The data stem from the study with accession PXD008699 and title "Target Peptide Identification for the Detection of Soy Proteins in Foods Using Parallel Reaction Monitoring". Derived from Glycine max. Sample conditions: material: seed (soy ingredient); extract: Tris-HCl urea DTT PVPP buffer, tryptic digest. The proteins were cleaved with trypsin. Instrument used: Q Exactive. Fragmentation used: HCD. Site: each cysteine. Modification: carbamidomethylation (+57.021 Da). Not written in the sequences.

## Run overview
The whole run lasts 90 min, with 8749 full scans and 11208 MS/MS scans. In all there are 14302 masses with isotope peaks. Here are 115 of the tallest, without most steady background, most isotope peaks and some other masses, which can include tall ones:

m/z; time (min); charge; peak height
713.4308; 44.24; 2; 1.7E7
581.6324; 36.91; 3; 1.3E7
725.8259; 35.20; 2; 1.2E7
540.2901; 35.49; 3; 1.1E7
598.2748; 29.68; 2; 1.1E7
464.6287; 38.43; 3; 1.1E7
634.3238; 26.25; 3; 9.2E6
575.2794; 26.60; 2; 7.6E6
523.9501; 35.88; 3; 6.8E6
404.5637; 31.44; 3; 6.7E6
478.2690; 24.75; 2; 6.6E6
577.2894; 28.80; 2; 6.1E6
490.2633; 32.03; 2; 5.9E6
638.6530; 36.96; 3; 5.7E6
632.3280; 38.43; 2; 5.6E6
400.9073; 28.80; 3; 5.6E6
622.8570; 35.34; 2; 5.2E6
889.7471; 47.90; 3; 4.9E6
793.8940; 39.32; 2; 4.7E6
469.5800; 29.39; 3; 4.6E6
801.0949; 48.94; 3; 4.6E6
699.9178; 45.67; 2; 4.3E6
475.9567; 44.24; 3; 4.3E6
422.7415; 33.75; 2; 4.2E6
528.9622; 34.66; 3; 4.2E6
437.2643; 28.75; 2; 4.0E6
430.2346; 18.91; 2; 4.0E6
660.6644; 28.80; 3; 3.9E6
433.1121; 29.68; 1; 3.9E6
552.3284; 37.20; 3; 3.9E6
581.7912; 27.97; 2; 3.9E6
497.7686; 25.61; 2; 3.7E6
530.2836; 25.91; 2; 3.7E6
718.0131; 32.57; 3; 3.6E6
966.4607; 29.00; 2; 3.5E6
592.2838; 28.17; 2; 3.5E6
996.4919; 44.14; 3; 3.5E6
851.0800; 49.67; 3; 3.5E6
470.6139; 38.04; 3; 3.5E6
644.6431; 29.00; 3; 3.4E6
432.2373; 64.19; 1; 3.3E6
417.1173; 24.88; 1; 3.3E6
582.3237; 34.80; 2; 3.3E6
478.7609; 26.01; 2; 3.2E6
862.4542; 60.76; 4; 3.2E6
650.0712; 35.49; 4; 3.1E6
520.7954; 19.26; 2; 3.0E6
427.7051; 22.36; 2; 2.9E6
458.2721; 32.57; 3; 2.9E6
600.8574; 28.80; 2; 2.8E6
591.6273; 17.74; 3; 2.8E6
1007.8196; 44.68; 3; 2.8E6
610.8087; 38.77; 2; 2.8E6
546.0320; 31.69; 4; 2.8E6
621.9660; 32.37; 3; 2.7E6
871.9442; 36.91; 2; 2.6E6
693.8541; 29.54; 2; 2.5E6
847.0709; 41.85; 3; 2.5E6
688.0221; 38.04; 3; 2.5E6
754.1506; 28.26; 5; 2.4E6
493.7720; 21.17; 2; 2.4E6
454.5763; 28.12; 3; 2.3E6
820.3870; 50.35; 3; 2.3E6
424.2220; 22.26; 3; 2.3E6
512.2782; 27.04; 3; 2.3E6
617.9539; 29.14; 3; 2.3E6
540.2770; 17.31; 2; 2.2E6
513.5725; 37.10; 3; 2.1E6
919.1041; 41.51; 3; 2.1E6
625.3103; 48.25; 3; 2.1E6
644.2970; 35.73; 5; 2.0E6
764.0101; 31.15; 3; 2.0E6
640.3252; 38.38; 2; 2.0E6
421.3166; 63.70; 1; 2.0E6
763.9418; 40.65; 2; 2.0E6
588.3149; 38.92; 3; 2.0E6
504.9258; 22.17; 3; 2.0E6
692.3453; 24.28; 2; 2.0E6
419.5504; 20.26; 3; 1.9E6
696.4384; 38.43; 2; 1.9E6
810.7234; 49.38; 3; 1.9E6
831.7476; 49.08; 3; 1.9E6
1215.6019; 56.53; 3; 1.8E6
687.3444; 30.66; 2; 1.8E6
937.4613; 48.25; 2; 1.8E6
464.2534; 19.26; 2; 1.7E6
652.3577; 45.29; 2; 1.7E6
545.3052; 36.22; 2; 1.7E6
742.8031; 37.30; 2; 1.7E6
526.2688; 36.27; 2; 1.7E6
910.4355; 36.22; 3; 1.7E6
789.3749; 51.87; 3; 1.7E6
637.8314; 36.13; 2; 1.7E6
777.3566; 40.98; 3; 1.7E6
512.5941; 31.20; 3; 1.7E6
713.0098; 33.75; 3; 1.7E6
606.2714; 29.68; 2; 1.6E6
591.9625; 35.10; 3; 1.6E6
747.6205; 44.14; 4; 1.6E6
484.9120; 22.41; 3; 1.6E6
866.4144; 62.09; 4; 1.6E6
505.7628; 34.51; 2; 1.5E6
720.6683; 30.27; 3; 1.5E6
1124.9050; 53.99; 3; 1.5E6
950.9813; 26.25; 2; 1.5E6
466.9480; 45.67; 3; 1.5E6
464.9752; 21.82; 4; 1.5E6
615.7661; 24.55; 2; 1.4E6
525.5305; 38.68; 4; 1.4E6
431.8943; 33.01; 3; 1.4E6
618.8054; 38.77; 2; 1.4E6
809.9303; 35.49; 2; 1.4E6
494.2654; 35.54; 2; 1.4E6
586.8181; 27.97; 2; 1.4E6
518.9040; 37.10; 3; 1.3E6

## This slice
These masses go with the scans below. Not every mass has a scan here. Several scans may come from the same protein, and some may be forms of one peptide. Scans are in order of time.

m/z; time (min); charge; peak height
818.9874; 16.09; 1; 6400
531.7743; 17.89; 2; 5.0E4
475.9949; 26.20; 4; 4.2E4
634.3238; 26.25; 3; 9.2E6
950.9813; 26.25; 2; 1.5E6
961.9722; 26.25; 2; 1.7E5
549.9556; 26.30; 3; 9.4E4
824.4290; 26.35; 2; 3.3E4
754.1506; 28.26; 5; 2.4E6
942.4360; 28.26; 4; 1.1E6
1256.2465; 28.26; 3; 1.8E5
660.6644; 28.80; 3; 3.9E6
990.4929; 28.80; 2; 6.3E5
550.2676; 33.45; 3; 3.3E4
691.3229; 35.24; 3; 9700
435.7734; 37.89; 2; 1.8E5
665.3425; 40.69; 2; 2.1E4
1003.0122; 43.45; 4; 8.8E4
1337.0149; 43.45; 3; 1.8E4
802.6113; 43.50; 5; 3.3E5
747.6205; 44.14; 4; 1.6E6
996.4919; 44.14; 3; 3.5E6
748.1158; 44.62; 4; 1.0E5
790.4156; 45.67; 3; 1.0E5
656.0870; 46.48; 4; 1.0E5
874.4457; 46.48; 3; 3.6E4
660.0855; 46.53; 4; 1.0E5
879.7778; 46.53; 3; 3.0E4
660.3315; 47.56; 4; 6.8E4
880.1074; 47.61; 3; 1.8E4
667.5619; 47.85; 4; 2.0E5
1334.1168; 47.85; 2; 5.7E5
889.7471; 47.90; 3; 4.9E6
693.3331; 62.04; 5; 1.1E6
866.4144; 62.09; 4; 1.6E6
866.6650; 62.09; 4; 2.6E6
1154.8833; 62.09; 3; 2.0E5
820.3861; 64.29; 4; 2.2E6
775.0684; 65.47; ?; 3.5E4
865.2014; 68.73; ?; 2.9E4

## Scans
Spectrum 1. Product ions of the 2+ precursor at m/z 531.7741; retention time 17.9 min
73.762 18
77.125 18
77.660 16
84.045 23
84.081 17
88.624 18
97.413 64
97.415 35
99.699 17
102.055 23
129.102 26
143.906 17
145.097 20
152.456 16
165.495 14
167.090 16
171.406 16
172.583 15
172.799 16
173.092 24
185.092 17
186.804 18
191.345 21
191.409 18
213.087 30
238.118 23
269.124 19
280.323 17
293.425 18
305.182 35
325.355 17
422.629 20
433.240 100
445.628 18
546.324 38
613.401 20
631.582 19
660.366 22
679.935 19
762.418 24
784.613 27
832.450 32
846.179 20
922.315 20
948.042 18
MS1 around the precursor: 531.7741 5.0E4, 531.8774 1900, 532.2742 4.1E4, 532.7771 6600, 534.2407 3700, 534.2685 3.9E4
Peptide candidates:
#1 ETATNIGASAK [confident]
Identified fragments: 84.045 Imm-E-18; 84.081 Imm-K-17; 102.055 a1; 129.102 y1-18; 213.087 b2-18; 305.182 y3; 433.240 y5; 546.324 y6; 660.366 y7; 832.450 y9

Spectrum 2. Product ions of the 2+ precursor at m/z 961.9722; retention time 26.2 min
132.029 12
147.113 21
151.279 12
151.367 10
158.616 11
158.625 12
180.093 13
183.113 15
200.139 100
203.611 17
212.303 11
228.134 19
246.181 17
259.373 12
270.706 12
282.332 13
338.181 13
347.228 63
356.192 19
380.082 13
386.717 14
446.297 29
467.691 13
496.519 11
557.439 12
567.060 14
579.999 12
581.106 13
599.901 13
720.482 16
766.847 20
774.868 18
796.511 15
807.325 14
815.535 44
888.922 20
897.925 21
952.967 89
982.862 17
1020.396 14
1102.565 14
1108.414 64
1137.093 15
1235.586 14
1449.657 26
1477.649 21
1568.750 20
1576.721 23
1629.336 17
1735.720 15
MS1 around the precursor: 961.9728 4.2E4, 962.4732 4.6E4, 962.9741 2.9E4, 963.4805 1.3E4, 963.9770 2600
Peptide candidates:
#1 NLQGENEGEDKGAIVTVK + a sodium ion in place of a proton (+21.982 Da) (site open) [possible]
Identified fragments: 147.113 y1; 200.139 a2; 228.134 b2; 246.181 y2; 338.181 b3-18; 347.228 y3; 356.192 b3; 446.297 y4; 807.325 b7; 815.535 y8; 888.922 b17^2; 952.967 prec-18^2; 1108.414 b10; 1449.657 a14; 1477.649 b14; 1576.721 b15

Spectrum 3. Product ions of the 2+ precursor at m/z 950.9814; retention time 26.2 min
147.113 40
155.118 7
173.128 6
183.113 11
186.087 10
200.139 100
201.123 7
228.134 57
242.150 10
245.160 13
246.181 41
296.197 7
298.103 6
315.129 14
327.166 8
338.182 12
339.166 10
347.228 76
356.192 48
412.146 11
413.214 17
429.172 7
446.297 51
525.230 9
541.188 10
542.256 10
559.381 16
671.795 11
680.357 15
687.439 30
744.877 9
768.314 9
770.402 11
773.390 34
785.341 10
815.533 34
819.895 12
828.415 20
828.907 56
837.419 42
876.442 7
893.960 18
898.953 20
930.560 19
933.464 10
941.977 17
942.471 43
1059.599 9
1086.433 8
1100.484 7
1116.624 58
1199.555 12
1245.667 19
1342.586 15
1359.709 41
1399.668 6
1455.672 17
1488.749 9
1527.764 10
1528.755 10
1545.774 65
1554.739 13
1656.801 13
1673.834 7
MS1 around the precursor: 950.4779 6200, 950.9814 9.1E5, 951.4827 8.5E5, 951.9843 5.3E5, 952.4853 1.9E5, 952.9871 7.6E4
Peptide candidates:
#1 NLQGENEGEDKGAIVTVK [confident]
Identified fragments: 147.113 y1; 173.128 internal-VT-28; 183.113 internal-VT-18; 186.087 internal-QG; 200.139 a2; 201.123 internal-VT; 228.134 b2; 242.150 internal-LQ; 246.181 y2; 315.129 internal-QGE; 338.182 b3-18; 339.166 b3-17; 347.228 y3; 356.192 b3; 413.214 b4; 429.172 internal-QGEN; 446.297 y4; 525.230 b5-17; 542.256 b5; 559.381 y5; 671.795 b13^2; 680.357 y13^2; 687.439 y7; 744.877 y14^2; 768.314 b7-17; 773.390 y15^2; 785.341 b7; 815.533 y8; 828.415 y16-18^2; 828.907 y16-17^2; 837.419 y16^2; 893.960 y17^2; 930.560 y9; 941.977 prec-18^2; 942.471 prec-17^2; 1059.599 y10; 1086.433 b10; 1116.624 y11; 1245.667 y12; 1342.586 b13; 1359.709 y13; 1455.672 b14; 1488.749 y14; 1527.764 y15-18; 1528.755 y15-17; 1545.774 y15; 1554.739 b15; 1656.801 y16-17; 1673.834 y16

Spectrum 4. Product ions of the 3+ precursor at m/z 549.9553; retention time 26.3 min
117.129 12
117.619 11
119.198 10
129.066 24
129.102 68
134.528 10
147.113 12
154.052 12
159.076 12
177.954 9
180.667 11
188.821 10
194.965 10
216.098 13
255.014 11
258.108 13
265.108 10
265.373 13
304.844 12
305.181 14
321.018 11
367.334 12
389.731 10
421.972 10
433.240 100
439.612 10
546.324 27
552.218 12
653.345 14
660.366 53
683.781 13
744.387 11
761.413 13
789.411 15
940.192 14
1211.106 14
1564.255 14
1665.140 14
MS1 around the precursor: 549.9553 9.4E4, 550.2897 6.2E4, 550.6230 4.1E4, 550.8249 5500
Against scan 1, the neutral mass is about 585.31 Da heavier. Recurring here: scan 1's y3, y5, y6 and y7.
Peptide candidates:
#1 AGESIKETATNIGASAK [confident]
Identified fragments: 129.066 b2; 129.102 y1-18; 147.113 y1; 159.076 internal-AS; 216.098 internal-TN; 258.108 b3; 305.181 y3; 433.240 y5; 546.324 y6; 660.366 y7; 744.387 y8-17; 761.413 y8

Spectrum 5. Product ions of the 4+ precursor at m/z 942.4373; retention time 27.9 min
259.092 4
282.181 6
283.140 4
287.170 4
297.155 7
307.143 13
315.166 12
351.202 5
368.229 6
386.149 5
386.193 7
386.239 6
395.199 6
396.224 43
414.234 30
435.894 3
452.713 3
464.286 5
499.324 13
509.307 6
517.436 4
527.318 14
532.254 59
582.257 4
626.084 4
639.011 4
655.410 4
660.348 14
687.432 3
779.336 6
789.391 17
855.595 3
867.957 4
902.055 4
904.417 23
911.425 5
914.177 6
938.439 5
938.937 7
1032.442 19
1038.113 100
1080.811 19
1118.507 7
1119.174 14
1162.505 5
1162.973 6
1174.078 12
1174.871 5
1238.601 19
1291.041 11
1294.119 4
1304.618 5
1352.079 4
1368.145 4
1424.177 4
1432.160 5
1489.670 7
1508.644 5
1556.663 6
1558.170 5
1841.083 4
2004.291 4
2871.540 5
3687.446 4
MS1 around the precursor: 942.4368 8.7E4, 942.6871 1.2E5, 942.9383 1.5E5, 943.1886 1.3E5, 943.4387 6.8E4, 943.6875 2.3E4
Peptide candidates:
#1 GGLSVIKPPTDEQQQRPQEEEEEEEDEKPQCK [probable]
Identified fragments: 259.092 internal-EE; 287.170 a4; 297.155 b4-18; 307.143 y2; 315.166 b4; 386.149 internal-PQC; 386.193 y6-18^2; 386.239 a5; 395.199 y6^2; 396.224 b5-18; 414.234 b5; 452.713 y7^2; 499.324 a6; 509.307 b6-18; 527.318 b6; 532.254 y4; 655.410 b7; 660.348 y5; 789.391 y6; 867.957 b16^2; 904.417 y7; 1038.113 y25^3; 1080.811 y26^3; 1118.507 y27^3; 1162.505 y9; 1174.078 b21^2; 1238.601 b22^2; 1294.119 b23-18^2; 1432.160 b25^2; 1489.670 b26^2; 1556.663 y25^2

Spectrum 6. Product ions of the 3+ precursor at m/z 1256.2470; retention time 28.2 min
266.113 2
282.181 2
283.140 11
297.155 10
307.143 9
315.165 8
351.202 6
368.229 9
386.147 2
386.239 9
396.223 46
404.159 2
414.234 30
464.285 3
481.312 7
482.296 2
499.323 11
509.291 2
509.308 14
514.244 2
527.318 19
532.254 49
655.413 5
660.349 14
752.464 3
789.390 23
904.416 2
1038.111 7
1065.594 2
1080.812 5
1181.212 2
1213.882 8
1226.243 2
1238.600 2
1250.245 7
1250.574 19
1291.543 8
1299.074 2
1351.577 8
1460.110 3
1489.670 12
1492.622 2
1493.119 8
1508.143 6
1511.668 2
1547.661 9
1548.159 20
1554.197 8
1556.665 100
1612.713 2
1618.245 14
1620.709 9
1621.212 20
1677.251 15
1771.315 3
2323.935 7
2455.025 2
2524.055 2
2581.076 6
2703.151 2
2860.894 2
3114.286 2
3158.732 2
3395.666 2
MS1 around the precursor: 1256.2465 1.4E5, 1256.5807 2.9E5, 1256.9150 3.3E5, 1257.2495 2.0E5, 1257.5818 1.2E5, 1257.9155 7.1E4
Same neutral mass as scan 5, in a different charge state and at about the same time. Shared peaks include scan 5's b22^2, b26^2, y2, y4, y5, y6, y7 and y25^2.
Peptide candidates:
#1 GGLSVIKPPTDEQQQRPQEEEEEEEDEKPQCK [probable]
Identified fragments: 297.155 b4-18; 307.143 y2; 315.165 b4; 386.147 internal-PQC; 386.239 a5; 396.223 b5-18; 414.234 b5; 499.323 a6; 509.308 b6-18; 514.244 y4-18; 527.318 b6; 532.254 y4; 655.413 b7; 660.349 y5; 752.464 b8; 789.390 y6; 904.416 y7; 1065.594 b11; 1238.600 b22^2; 1250.245 prec-18^3; 1250.574 prec-17^3; 1291.543 y10; 1351.577 y21^2; 1489.670 b26^2; 1508.143 y24^2; 1547.661 y25-18^2; 1548.159 y25-17^2; 1554.197 b27^2; 1556.665 y25^2; 1618.245 b28^2; 1620.709 y26^2; 1621.212 y26^2+i; 1677.251 y27^2

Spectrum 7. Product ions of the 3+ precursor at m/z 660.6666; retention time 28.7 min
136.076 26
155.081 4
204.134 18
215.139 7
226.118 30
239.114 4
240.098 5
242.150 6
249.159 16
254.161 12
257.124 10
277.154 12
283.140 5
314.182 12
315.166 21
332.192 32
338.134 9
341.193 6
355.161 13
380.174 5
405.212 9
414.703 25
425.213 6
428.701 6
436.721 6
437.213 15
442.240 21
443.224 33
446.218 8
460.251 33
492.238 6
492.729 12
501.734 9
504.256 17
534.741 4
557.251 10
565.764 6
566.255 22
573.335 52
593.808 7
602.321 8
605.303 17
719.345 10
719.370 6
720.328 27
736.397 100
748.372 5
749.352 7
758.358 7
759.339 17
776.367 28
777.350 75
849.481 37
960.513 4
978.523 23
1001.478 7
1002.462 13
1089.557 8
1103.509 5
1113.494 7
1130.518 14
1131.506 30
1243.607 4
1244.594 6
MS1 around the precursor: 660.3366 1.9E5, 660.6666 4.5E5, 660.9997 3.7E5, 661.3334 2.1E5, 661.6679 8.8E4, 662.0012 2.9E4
Peptide candidates:
#1 RPSYTN(+0.98)GPQEIYIQQGK [probable]
#2 RPSYTNGPQEIYIQQGK isolated at M+1 [unlikely]
Identified fragments, taking the likeliest candidate: 136.076 Imm-Y; 155.081 internal-GP; 204.134 y2; 226.118 internal-PQ; 242.150 internal-IQ; 249.159 internal-IY-28; 254.161 b2; 257.124 internal-QQ; 277.154 internal-IY; 283.140 internal-GPQ; 314.182 y3-18; 315.166 y3-17; 332.192 y3; 341.193 b3; 355.161 internal-PQE; 380.174 b7-18^2; 405.212 internal-YIQ; 428.701 b8-18^2; 442.240 y4-18; 443.224 y4-17; 460.251 y4; 492.729 b9-18^2; 501.734 b9^2; 504.256 b4; 557.251 b10-18^2; 566.255 b10^2; 573.335 y5; 593.808 y10-17^2; 602.321 y10^2; 605.303 b5; 719.370 y6-17; 720.328 b6; 736.397 y6; 749.352 a7; 759.339 b7-18; 777.350 b7; 849.481 y7; 960.513 y8-18; 978.523 y8; 1002.462 b9; 1089.557 y9-17; 1103.509 a10; 1113.494 b10-18; 1131.506 b10; 1244.594 b11

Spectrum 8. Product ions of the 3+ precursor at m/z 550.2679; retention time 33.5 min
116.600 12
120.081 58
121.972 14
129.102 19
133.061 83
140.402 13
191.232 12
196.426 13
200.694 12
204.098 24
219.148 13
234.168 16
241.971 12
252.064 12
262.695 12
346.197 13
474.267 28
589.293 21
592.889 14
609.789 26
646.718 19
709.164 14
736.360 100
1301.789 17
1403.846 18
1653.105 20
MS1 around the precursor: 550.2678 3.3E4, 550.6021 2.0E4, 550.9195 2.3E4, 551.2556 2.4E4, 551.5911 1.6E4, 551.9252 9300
Peptide candidates:
#1 KNAM(+15.99)FVPHYNLNAN [possible]
Identified fragments: 120.081 Imm-F; 133.061 y1; 204.098 y2; 609.789 b10^2

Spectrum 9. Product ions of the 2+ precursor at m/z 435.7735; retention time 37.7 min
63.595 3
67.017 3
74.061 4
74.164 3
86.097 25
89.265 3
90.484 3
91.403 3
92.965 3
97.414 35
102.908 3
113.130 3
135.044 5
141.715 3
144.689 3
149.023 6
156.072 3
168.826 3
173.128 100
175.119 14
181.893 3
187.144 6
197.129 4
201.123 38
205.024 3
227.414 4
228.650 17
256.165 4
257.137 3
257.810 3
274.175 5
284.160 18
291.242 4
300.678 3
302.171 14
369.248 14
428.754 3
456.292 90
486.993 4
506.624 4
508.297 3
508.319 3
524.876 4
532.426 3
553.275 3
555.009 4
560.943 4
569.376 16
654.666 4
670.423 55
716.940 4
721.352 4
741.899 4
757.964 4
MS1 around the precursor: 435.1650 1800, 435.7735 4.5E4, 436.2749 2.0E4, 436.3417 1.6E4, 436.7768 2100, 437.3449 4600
Peptide candidates:
#1 TLSLAPLR [likely]
Identified fragments: 74.061 a1; 86.097 Imm-L/I; 175.119 y1; 187.144 a2; 197.129 b2-18; 228.650 y4^2; 274.175 a3; 284.160 b3-18; 302.171 b3; 456.292 y4; 569.376 y5

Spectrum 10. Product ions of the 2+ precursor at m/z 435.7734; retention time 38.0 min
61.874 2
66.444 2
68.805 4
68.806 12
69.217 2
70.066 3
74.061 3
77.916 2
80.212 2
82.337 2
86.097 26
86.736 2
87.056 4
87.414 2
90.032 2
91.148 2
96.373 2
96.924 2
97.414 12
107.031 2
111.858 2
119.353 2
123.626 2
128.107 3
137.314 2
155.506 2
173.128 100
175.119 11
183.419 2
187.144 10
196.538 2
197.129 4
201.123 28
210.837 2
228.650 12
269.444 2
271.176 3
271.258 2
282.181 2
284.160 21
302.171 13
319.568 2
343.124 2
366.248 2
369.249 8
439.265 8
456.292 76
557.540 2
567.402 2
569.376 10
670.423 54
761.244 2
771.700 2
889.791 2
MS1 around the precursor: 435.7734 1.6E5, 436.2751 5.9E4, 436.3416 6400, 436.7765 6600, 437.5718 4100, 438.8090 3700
Peptide candidates:
#1 TLSLAPLR [likely]
Identified fragments: 70.066 Imm-P; 74.061 a1; 86.097 Imm-L/I; 173.128 internal-LS-28; 175.119 y1; 187.144 a2; 197.129 b2-18; 201.123 internal-LS; 228.650 y4^2; 271.176 y2-17; 282.181 internal-LAP; 284.160 b3-18; 302.171 b3; 439.265 y4-17; 456.292 y4; 569.376 y5

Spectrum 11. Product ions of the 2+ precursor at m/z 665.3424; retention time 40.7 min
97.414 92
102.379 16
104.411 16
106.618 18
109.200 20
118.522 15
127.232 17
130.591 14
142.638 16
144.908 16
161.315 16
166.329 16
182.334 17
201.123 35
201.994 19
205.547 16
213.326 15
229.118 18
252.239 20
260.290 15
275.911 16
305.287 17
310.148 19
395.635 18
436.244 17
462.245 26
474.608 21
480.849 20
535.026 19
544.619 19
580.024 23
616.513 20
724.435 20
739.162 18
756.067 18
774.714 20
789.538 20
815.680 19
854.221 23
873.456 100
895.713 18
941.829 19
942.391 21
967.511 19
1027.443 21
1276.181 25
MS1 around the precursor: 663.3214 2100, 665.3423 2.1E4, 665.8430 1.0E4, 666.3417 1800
Peptide candidates:
#1 LDIDPNSITWR [probable]
Identified fragments: 201.123 a2; 229.118 b2; 462.245 y3; 873.456 y7

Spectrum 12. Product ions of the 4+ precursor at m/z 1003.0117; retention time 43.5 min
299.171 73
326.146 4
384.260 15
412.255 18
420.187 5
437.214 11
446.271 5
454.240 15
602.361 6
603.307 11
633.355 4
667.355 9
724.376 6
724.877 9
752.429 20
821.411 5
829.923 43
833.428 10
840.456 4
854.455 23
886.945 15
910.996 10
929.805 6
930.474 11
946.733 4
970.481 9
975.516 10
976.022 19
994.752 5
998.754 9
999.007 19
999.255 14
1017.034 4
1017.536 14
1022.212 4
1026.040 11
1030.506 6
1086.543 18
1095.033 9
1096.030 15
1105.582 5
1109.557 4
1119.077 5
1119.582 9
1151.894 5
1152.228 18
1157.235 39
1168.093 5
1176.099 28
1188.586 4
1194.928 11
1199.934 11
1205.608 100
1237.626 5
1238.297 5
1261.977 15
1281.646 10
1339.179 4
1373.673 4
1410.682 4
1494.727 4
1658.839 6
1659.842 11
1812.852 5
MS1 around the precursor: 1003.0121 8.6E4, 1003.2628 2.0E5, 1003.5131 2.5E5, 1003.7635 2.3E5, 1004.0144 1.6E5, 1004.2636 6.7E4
Peptide candidates:
#1 LNALKPDNRIESEGGLIETWNPNNKPFQCAGVALSR [probable]
Identified fragments: 299.171 b3; 326.146 internal-NPN; 384.260 a4; 412.255 b4; 446.271 y4; 454.240 internal-PNNK; 602.361 y6; 603.307 y11^2; 667.355 y12^2; 724.376 y13^2; 724.877 y13^2+i; 752.429 b7; 821.411 y15-17^2; 829.923 y15^2; 833.428 y8; 854.455 b16^2; 886.945 y16^2; 910.996 b17^2; 975.516 b18^2; 976.022 b18^2+i; 998.754 prec-17^4; 999.007 prec-17^4+i; 999.255 prec-17^4+2i; 1017.034 b19-18^2; 1017.536 b19-17^2; 1026.040 b19^2; 1030.506 y18^2; 1086.543 y29^3; 1095.033 y19^2; 1119.077 b20^2; 1119.582 b20^2+i; 1157.235 y31^3; 1176.099 b21^2; 1188.586 b32^3; 1199.934 y32^3; 1205.608 y11; 1237.626 y33^3; 1281.646 b23^2; 1658.839 y15; 1659.842 y15+i

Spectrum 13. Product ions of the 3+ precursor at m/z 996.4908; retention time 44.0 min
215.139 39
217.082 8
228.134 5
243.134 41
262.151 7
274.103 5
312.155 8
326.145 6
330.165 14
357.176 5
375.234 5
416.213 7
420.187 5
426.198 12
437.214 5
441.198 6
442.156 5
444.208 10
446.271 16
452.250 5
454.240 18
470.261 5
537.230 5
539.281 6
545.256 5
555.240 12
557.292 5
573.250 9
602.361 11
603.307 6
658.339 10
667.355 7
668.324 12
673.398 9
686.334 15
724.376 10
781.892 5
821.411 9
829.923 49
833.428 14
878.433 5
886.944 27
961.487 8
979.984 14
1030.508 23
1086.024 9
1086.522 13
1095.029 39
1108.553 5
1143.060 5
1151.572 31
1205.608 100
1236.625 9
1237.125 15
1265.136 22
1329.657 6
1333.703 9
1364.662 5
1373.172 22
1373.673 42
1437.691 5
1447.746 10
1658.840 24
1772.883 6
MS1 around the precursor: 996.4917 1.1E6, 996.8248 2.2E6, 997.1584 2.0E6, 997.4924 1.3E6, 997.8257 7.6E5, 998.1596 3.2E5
Relative to scan 12, the neutral mass is about 1021.57 Da lighter. Recurring here: that scan's y11^2, y12^2, y13^2, y15, y15^2, y16^2, y18^2 and y19^2.
Peptide candidates:
#1 IESEGGLIETWNPNNKPFQCAGVALSR [confident]
Identified fragments: 215.139 a2; 217.082 internal-ES; 228.134 internal-GGL; 243.134 b2; 262.151 y2; 274.103 internal-SEG; 312.155 b3-18; 326.145 internal-NPN; 330.165 b3; 357.176 internal-EGGL; 375.234 y3; 441.198 b4-18; 446.271 y4; 454.240 internal-PNNK; 545.256 a6; 555.240 b6-18; 573.250 b6; 602.361 y6; 603.307 y11^2; 658.339 a7; 667.355 y12^2; 668.324 b7-18; 673.398 y7; 686.334 b7; 724.376 y13^2; 821.411 y15-17^2; 829.923 y15^2; 833.428 y8; 878.433 y16-17^2; 886.944 y16^2; 961.487 y9; 979.984 y17^2; 1030.508 y18^2; 1086.024 y19-18^2; 1086.522 y19-17^2; 1095.029 y19^2; 1108.553 y10; 1143.060 y20-17^2; 1151.572 y20^2; 1205.608 y11; 1236.625 y22^2; 1237.125 y22^2+i; 1265.136 y23^2; 1333.703 y12; 1364.662 y25-17^2; 1373.172 y25^2; 1373.673 y25^2+i; 1437.691 y26^2; 1447.746 y13; 1658.840 y15; 1772.883 y16

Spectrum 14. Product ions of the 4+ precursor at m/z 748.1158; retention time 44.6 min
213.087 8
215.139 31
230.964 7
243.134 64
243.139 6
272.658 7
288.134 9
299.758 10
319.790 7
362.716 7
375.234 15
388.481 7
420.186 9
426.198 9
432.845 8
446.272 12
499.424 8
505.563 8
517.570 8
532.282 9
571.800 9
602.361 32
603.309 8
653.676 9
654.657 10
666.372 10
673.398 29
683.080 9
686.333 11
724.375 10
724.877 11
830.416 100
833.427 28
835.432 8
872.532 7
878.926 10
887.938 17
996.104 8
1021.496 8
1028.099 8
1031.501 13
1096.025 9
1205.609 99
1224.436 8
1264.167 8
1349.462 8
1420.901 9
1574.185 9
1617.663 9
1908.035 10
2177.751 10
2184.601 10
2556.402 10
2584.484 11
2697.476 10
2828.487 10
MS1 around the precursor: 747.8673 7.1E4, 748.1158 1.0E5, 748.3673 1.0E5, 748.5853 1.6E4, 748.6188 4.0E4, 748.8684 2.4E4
Compared with scan 13, this peptide measures about 1.98 Da heavier. Shared peaks include scan 13's y3, y4, y6, y7, y8, y11, y11^2 and y13^2. Moved by the same mass, divided by the ion's charge: scan 13's y16^2 to 887.938, y18^2 to 1031.501, y19^2 to 1096.025.
Peptide candidates:
#1 IESEGGLIETWN(+0.98)PN(+0.98)NKPFQCAGVALSR [likely]
#2 IESEGGLIETWN(+0.98)PNN(+0.98)KPFQCAGVALSR [unlikely]
The peaks do not settle the modification site.
Identified fragments, taking the likeliest candidate: 213.087 internal-N(+0.98)P; 215.139 a2; 243.134 b2; 288.134 internal-TW; 375.234 y3; 446.272 y4; 602.361 y6; 603.309 y11^2; 673.398 y7; 686.333 b7; 724.375 y13^2; 724.877 y13^2+i; 830.416 y15^2; 833.427 y8; 878.926 y16-18^2; 887.938 y16^2; 1031.501 y18^2; 1096.025 y19^2; 1205.609 y11

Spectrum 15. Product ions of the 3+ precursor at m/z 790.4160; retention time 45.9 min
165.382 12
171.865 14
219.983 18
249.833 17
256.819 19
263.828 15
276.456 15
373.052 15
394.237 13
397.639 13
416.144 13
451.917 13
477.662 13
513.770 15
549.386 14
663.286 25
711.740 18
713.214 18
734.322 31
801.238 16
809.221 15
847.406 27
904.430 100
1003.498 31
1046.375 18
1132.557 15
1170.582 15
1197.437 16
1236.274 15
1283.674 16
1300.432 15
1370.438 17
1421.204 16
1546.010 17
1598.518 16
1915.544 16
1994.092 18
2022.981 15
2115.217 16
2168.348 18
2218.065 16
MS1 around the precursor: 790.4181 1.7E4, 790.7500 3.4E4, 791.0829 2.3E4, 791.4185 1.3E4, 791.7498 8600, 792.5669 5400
Peptide candidates: not identified

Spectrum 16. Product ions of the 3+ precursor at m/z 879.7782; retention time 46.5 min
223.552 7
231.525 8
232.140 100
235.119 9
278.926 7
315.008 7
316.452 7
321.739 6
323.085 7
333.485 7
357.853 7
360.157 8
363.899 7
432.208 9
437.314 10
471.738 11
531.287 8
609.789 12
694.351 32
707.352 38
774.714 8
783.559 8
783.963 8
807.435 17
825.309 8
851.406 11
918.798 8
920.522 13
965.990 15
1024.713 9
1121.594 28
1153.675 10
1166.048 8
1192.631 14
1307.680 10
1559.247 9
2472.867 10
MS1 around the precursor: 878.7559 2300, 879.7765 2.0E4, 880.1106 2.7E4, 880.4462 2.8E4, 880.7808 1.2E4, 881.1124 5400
Peptide candidates:
#1 KNAM(+15.99)FVPHYNLNANSIIYALN(+0.98)GR [probable]
Identified fragments: 232.140 y2; 235.119 internal-PH; 531.287 y5; 609.789 b10^2; 694.351 y6; 707.352 b6; 807.435 y7; 920.522 y8; 965.990 y17^2; 1121.594 y10; 1192.631 y11

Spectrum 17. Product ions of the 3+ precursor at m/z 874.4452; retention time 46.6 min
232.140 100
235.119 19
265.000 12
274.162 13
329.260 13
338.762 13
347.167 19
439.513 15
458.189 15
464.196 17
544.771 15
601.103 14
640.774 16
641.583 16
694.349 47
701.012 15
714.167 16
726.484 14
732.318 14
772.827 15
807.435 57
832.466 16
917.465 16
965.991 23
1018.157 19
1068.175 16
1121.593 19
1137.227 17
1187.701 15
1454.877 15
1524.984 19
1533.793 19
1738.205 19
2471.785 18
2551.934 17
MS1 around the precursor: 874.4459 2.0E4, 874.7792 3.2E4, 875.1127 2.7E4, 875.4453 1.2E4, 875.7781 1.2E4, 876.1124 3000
Relative to scan 16, the neutral mass is about 16.00 Da lighter. Recurring here: that scan's y2, y6, y7, y10 and y17^2.
Peptide candidates:
#1 KNAMFVPHYNLNANSIIYALN(+0.98)GR [probable]
Identified fragments: 232.140 y2; 235.119 internal-PH; 347.167 y3; 464.196 internal-NAMF; 544.771 b9^2; 694.349 y6; 807.435 y7; 917.465 y16^2; 965.991 y17^2; 1121.593 y10; 1533.793 y14

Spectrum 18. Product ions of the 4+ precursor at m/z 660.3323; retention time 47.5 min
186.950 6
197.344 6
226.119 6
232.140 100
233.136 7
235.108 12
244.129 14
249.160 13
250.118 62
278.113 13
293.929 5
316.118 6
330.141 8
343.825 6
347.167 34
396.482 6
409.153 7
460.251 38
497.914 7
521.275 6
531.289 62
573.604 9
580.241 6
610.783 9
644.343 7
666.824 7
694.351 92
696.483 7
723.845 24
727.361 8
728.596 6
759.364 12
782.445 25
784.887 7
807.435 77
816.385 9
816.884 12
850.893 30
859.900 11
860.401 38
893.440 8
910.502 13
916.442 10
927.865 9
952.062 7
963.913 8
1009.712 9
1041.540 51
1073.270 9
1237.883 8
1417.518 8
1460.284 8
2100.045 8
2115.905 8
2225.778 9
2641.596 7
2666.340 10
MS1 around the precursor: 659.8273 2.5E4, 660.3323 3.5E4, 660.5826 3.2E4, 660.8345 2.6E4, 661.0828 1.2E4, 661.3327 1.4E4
Against scan 16, this peptide measures about 0.99 Da heavier. Shared peaks include scan 16's y2, y5, y6 and y7.
Peptide candidates:
#1 KN(+0.98)AM(+15.99)FVPHYNLNANSIIYALN(+0.98)GR [probable]
#2 KNAM(+15.99)FVPHYN(+0.98)LNANSIIYALN(+0.98)GR [unlikely]
The peaks do not settle the modification site.
Identified fragments, taking the likeliest candidate: 226.119 b2-18; 232.140 y2; 235.108 internal-YA; 244.129 b2; 250.118 internal-YN-28; 278.113 internal-YN; 330.141 y3-17; 347.167 y3; 460.251 y4; 531.289 y5; 573.604 b15^3; 644.343 b6-64; 666.824 b11^2; 694.351 y6; 723.845 b12^2; 759.364 b13^2; 807.435 y7; 816.385 b14^2; 816.884 b14^2+i; 850.893 b15-18^2; 859.900 b15^2; 916.442 b16^2

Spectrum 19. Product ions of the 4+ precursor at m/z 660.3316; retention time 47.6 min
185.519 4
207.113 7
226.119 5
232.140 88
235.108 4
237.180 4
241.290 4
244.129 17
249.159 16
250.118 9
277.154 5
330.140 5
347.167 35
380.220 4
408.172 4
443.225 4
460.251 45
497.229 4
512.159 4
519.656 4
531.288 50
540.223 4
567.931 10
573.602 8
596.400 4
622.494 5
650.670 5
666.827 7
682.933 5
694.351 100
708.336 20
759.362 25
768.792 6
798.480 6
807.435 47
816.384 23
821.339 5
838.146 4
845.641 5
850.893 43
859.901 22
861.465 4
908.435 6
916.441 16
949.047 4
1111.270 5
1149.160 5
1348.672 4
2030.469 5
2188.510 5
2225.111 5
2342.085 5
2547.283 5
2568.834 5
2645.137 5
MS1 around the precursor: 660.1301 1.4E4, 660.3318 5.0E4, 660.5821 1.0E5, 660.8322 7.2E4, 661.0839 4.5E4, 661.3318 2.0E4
The same precursor as scan 18 and at about the same time. The peaks in common include scan 18's b15^3, b16^2, y2, y3, y4, y5, y6 and y7.
Peptide candidates:
#1 KN(+0.98)AM(+15.99)FVPHYNLNANSIIYALN(+0.98)GR [confident]
Identified fragments: 207.113 internal-YA-28; 226.119 b2-18; 232.140 y2; 235.108 internal-YA; 244.129 b2; 249.159 internal-IY-28; 277.154 internal-IY; 330.140 y3-17; 347.167 y3; 443.225 y4-17; 460.251 y4; 531.288 y5; 573.602 b15^3; 666.827 b11^2; 694.351 y6; 708.336 b6; 759.362 b13^2; 807.435 y7; 816.384 b14^2; 850.893 b15-18^2; 859.901 b15^2; 916.441 b16^2

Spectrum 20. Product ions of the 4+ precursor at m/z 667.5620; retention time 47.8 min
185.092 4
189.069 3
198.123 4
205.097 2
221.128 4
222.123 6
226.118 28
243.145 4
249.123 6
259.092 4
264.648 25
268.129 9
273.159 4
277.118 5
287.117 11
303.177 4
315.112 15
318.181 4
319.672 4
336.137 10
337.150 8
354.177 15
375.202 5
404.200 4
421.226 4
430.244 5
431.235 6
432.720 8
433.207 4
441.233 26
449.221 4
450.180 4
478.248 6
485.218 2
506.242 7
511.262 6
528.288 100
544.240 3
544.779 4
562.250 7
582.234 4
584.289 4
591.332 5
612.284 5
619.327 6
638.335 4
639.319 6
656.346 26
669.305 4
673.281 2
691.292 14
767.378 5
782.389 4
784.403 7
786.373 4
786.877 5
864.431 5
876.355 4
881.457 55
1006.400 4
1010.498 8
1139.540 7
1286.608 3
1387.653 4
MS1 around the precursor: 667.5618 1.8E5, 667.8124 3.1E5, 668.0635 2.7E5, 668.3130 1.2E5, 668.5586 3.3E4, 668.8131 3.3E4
Peptide candidates:
#1 GIFGMIYPGCPSTFEEPQQPQQR [confident]
Identified fragments: 185.092 internal-PS; 189.069 internal-GM; 198.123 internal-PQ-28; 205.097 internal-FG; 221.128 internal-TF-28; 226.118 internal-PQ; 249.123 internal-TF; 259.092 internal-EE; 264.648 y4^2; 277.118 internal-FE; 303.177 y2; 315.112 internal-PGC; 318.181 b3; 336.137 internal-FGM; 354.177 internal-PQQ; 375.202 b4; 431.235 y3; 432.720 y7-17^2; 433.207 internal-PSTF; 441.233 y7^2; 449.221 internal-IFGM; 478.248 a5; 506.242 b5; 511.262 y4-17; 528.288 y4; 562.250 internal-PSTFE; 591.332 a6; 619.327 b6; 639.319 y5-17; 656.346 y5; 691.292 internal-PSTFEE; 767.378 y6-17; 782.389 b7; 784.403 y6; 786.373 y13^2; 786.877 y13^2+i; 864.431 y7-17; 881.457 y7; 1010.498 y8; 1139.540 y9; 1286.608 y10; 1387.653 y11

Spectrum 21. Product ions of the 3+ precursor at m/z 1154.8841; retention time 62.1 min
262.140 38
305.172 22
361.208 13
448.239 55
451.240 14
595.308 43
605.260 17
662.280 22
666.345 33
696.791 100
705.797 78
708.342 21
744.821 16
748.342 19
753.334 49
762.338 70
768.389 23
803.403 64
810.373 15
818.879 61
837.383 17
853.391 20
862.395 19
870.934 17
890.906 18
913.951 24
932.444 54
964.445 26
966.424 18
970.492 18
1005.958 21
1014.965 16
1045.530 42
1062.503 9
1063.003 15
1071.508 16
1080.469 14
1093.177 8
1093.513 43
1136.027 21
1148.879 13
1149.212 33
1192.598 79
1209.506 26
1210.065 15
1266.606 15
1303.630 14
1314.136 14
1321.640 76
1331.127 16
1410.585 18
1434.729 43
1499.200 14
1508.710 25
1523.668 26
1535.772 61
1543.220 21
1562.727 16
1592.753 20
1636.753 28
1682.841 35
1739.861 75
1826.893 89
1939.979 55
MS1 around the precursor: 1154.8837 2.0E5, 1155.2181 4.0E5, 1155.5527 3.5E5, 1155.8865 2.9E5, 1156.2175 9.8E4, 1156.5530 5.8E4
Peptide candidates:
#1 GKHQQEEENEGGSILSGFTLEFLEHAFSVDK [confident]
Identified fragments: 262.140 y2; 305.172 b3-18; 361.208 y3; 448.239 y4; 451.240 b4; 595.308 y5; 605.260 b10^2; 662.280 b12^2; 666.345 y6; 696.791 b13-18^2; 705.797 b13^2; 708.342 b6; 753.334 b14-18^2; 762.338 b14^2; 768.389 y13^2; 803.403 y7; 810.373 b15-17^2; 818.879 b15^2; 837.383 b7; 853.391 b16-18^2; 862.395 b16^2; 890.906 b17^2; 913.951 y16^2; 932.444 y8; 964.445 b18^2; 966.424 b8; 970.492 y17^2; 1005.958 b19-18^2; 1014.965 b19^2; 1045.530 y9; 1062.503 b20-18^2; 1063.003 b20-17^2; 1071.508 b20^2; 1080.469 b9; 1093.177 y29^3; 1136.027 b21^2; 1148.879 prec-18^3; 1149.212 prec-17^3; 1192.598 y10; 1209.506 b10; 1303.630 y11-18; 1321.640 y11; 1410.585 b13; 1434.729 y12; 1499.200 b27-18^2; 1523.668 b14; 1535.772 y13; 1543.220 b28-17^2; 1592.753 b29-17^2; 1636.753 b15; 1682.841 y14; 1739.861 y15; 1826.893 y16; 1939.979 y17

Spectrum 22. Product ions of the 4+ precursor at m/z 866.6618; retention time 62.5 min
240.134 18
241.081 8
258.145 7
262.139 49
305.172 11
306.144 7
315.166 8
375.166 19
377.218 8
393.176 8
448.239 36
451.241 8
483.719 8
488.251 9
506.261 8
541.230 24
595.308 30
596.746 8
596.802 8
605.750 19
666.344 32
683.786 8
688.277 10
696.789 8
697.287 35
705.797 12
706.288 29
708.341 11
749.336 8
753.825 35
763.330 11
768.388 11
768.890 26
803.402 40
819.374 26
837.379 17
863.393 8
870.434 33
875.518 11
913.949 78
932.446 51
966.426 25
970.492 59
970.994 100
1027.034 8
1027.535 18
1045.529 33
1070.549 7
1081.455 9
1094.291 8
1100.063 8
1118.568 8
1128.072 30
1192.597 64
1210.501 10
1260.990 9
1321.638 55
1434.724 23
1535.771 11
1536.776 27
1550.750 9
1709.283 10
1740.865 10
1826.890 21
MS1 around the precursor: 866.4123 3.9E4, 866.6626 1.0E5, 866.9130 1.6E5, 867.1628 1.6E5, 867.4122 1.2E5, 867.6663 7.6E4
Compared with scan 21, this peptide measures about 0.99 Da heavier. The peaks in common include that scan's y10, y11, y12, y13, y13^2, y16, y16^2 and y17^2. Moved by the same mass, divided by the ion's charge: that scan's b9 to 1081.455, b10 to 1210.501, b10^2 to 605.750, b13^2 to 706.288, b15^2 to 819.374.
Peptide candidates:
#1 GKHQQEEEN(+0.98)EGGSILSGFTLEFLEHAFSVDK [confident]
Identified fragments: 240.134 internal-GSI-18; 258.145 internal-GSI; 262.139 y2; 305.172 b3-18; 306.144 internal-GFT; 315.166 internal-GGSI; 393.176 internal-SGFT; 448.239 y4; 451.241 b4; 483.719 b8^2; 541.230 b9^2; 595.308 y5; 596.746 b10-18^2; 596.802 y10^2; 605.750 b10^2; 666.344 y6; 697.287 b13-18^2; 706.288 b13^2; 708.341 b6; 753.825 b14-18^2; 768.388 y13^2; 803.402 y7; 819.374 b15^2; 837.379 b7; 870.434 y15^2; 913.949 y16^2; 932.446 y8; 966.426 b8; 970.492 y17^2; 970.994 y17^2+i; 1027.034 y18^2; 1027.535 y18^2+i; 1045.529 y9; 1070.549 y19^2; 1081.455 b9; 1118.568 y21-18^2; 1192.597 y10; 1210.501 b10; 1321.638 y11; 1434.724 y12; 1535.771 y13; 1826.890 y16

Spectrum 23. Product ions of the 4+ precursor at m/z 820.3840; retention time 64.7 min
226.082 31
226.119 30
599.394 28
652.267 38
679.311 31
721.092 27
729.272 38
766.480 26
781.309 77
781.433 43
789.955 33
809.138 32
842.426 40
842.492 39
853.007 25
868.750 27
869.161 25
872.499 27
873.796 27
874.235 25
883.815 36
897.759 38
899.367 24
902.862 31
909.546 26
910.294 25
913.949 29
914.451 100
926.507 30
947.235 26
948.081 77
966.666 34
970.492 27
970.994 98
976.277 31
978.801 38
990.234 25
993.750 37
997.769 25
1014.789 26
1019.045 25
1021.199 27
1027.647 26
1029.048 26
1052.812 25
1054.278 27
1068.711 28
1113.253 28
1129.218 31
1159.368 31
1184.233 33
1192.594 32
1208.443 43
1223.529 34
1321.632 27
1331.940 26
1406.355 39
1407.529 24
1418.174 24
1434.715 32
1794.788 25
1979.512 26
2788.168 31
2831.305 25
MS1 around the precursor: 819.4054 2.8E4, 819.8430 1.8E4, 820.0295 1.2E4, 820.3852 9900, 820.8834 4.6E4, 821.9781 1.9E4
Peptide candidates:
#1 HQQEEEN(+0.98)EGGSILSGFTLEFLEHAFSVDK [possible]
#2 HQQEEENEGGSILSGFTLEFLEHAFSVDK isolated at M+1 [unlikely]
A deamidated peptide is hard to tell from a heavier isotope of the unmodified one.
Identified fragments, taking the likeliest candidate: 652.267 b5; 781.309 b6; 913.949 y16^2; 970.492 y17^2; 1192.594 y10; 1208.443 b11-18; 1321.632 y11; 1434.715 y12

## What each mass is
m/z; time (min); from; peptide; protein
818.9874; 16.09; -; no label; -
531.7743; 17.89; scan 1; ETATNIGASAK; GMPM1
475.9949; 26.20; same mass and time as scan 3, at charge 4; NLQGENEGEDKGAIVTVK; GY1
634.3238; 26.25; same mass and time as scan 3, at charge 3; NLQGENEGEDKGAIVTVK; GY1
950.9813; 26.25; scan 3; NLQGENEGEDKGAIVTVK; GY1
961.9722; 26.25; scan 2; NLQGENEGEDKGAIVTVK with a sodium ion in place of a proton (+21.982 Da) (unlocalised) (only a guess); GY1, if the peptide is right
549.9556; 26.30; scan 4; AGESIKETATNIGASAK; GMPM1
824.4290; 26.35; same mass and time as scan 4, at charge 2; AGESIKETATNIGASAK; GMPM1
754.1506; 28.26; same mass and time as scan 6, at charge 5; GGLSVIKPPTDEQQQRPQEEEEEEEDEKPQCK; GY1
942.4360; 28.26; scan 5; GGLSVIKPPTDEQQQRPQEEEEEEEDEKPQCK; GY1
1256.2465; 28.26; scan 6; GGLSVIKPPTDEQQQRPQEEEEEEEDEKPQCK; GY1
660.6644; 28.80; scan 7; RPSYTN(+0.98)GPQEIYIQQGK (modification uncertain); GY1
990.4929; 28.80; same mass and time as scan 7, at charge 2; RPSYTN(+0.98)GPQEIYIQQGK (modification uncertain); GY1
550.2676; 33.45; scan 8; KNAM(+15.99)FVPHYNLNAN (uncertain); GY1 (or a close relative), if the peptide is right
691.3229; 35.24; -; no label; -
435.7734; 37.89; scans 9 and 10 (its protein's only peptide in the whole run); TLSLAPLR (uncertain); Glucose-6-phosphate isomerase (I1JV38), if the peptide is right (rests on one peptide)
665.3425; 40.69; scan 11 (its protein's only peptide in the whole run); LDIDPNSITWR; Formate--tetrahydrofolate ligase (I1LFG6) (rests on one peptide)
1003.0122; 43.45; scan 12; LNALKPDNRIESEGGLIETWNPNNKPFQCAGVALSR; GY1
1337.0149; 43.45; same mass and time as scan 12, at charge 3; LNALKPDNRIESEGGLIETWNPNNKPFQCAGVALSR; GY1
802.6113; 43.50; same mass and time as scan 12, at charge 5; LNALKPDNRIESEGGLIETWNPNNKPFQCAGVALSR; GY1
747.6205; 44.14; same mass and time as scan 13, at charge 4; IESEGGLIETWNPNNKPFQCAGVALSR; GY1
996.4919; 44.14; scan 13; IESEGGLIETWNPNNKPFQCAGVALSR; GY1
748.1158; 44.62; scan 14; IESEGGLIETWN(+0.98)PN(+0.98)NKPFQCAGVALSR (site uncertain); GY1
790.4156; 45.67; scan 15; no label; -
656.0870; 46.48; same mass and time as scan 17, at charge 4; KNAMFVPHYNLNANSIIYALN(+0.98)GR; GY1 (or a close relative)
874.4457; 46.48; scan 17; KNAMFVPHYNLNANSIIYALN(+0.98)GR; GY1 (or a close relative)
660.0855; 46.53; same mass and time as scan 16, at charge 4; KNAM(+15.99)FVPHYNLNANSIIYALN(+0.98)GR; GY1 (or a close relative)
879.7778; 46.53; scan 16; KNAM(+15.99)FVPHYNLNANSIIYALN(+0.98)GR; GY1 (or a close relative)
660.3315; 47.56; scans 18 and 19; KN(+0.98)AM(+15.99)FVPHYNLNANSIIYALN(+0.98)GR; GY1 (or a close relative)
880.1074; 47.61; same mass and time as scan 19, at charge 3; KN(+0.98)AM(+15.99)FVPHYNLNANSIIYALN(+0.98)GR; GY1 (or a close relative)
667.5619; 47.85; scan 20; GIFGMIYPGCPSTFEEPQQPQQR; GY1
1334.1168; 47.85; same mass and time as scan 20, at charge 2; GIFGMIYPGCPSTFEEPQQPQQR; GY1
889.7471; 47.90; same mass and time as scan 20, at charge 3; GIFGMIYPGCPSTFEEPQQPQQR; GY1
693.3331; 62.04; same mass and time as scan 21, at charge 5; GKHQQEEENEGGSILSGFTLEFLEHAFSVDK; GY1
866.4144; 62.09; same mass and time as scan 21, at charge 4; GKHQQEEENEGGSILSGFTLEFLEHAFSVDK; GY1
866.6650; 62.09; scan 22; GKHQQEEEN(+0.98)EGGSILSGFTLEFLEHAFSVDK; GY1
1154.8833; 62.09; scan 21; GKHQQEEENEGGSILSGFTLEFLEHAFSVDK; GY1
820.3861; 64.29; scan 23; HQQEEEN(+0.98)EGGSILSGFTLEFLEHAFSVDK (only a guess); GY1, if the peptide is right
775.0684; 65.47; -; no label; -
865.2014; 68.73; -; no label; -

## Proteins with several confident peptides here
- Scans 1 and 4: 2 peptides of 18 kDa seed maturation protein (GMPM1, Q01417). These scans cover residues 7-23 of its 173 residues.
- Scans 3, 5, 6, 7, 12, 13, 14, 16, 17, 18, 19, 20, 21 and 22: 8 peptides of Glycinin G1 (GY1, P04776). These scans cover residues 36-71, 81-120, 207-237, 242-291 and 366-388 of its 495 residues. 1 of the peptides could also come from a close relative. Scans 2, 8 and 23 may belong here too.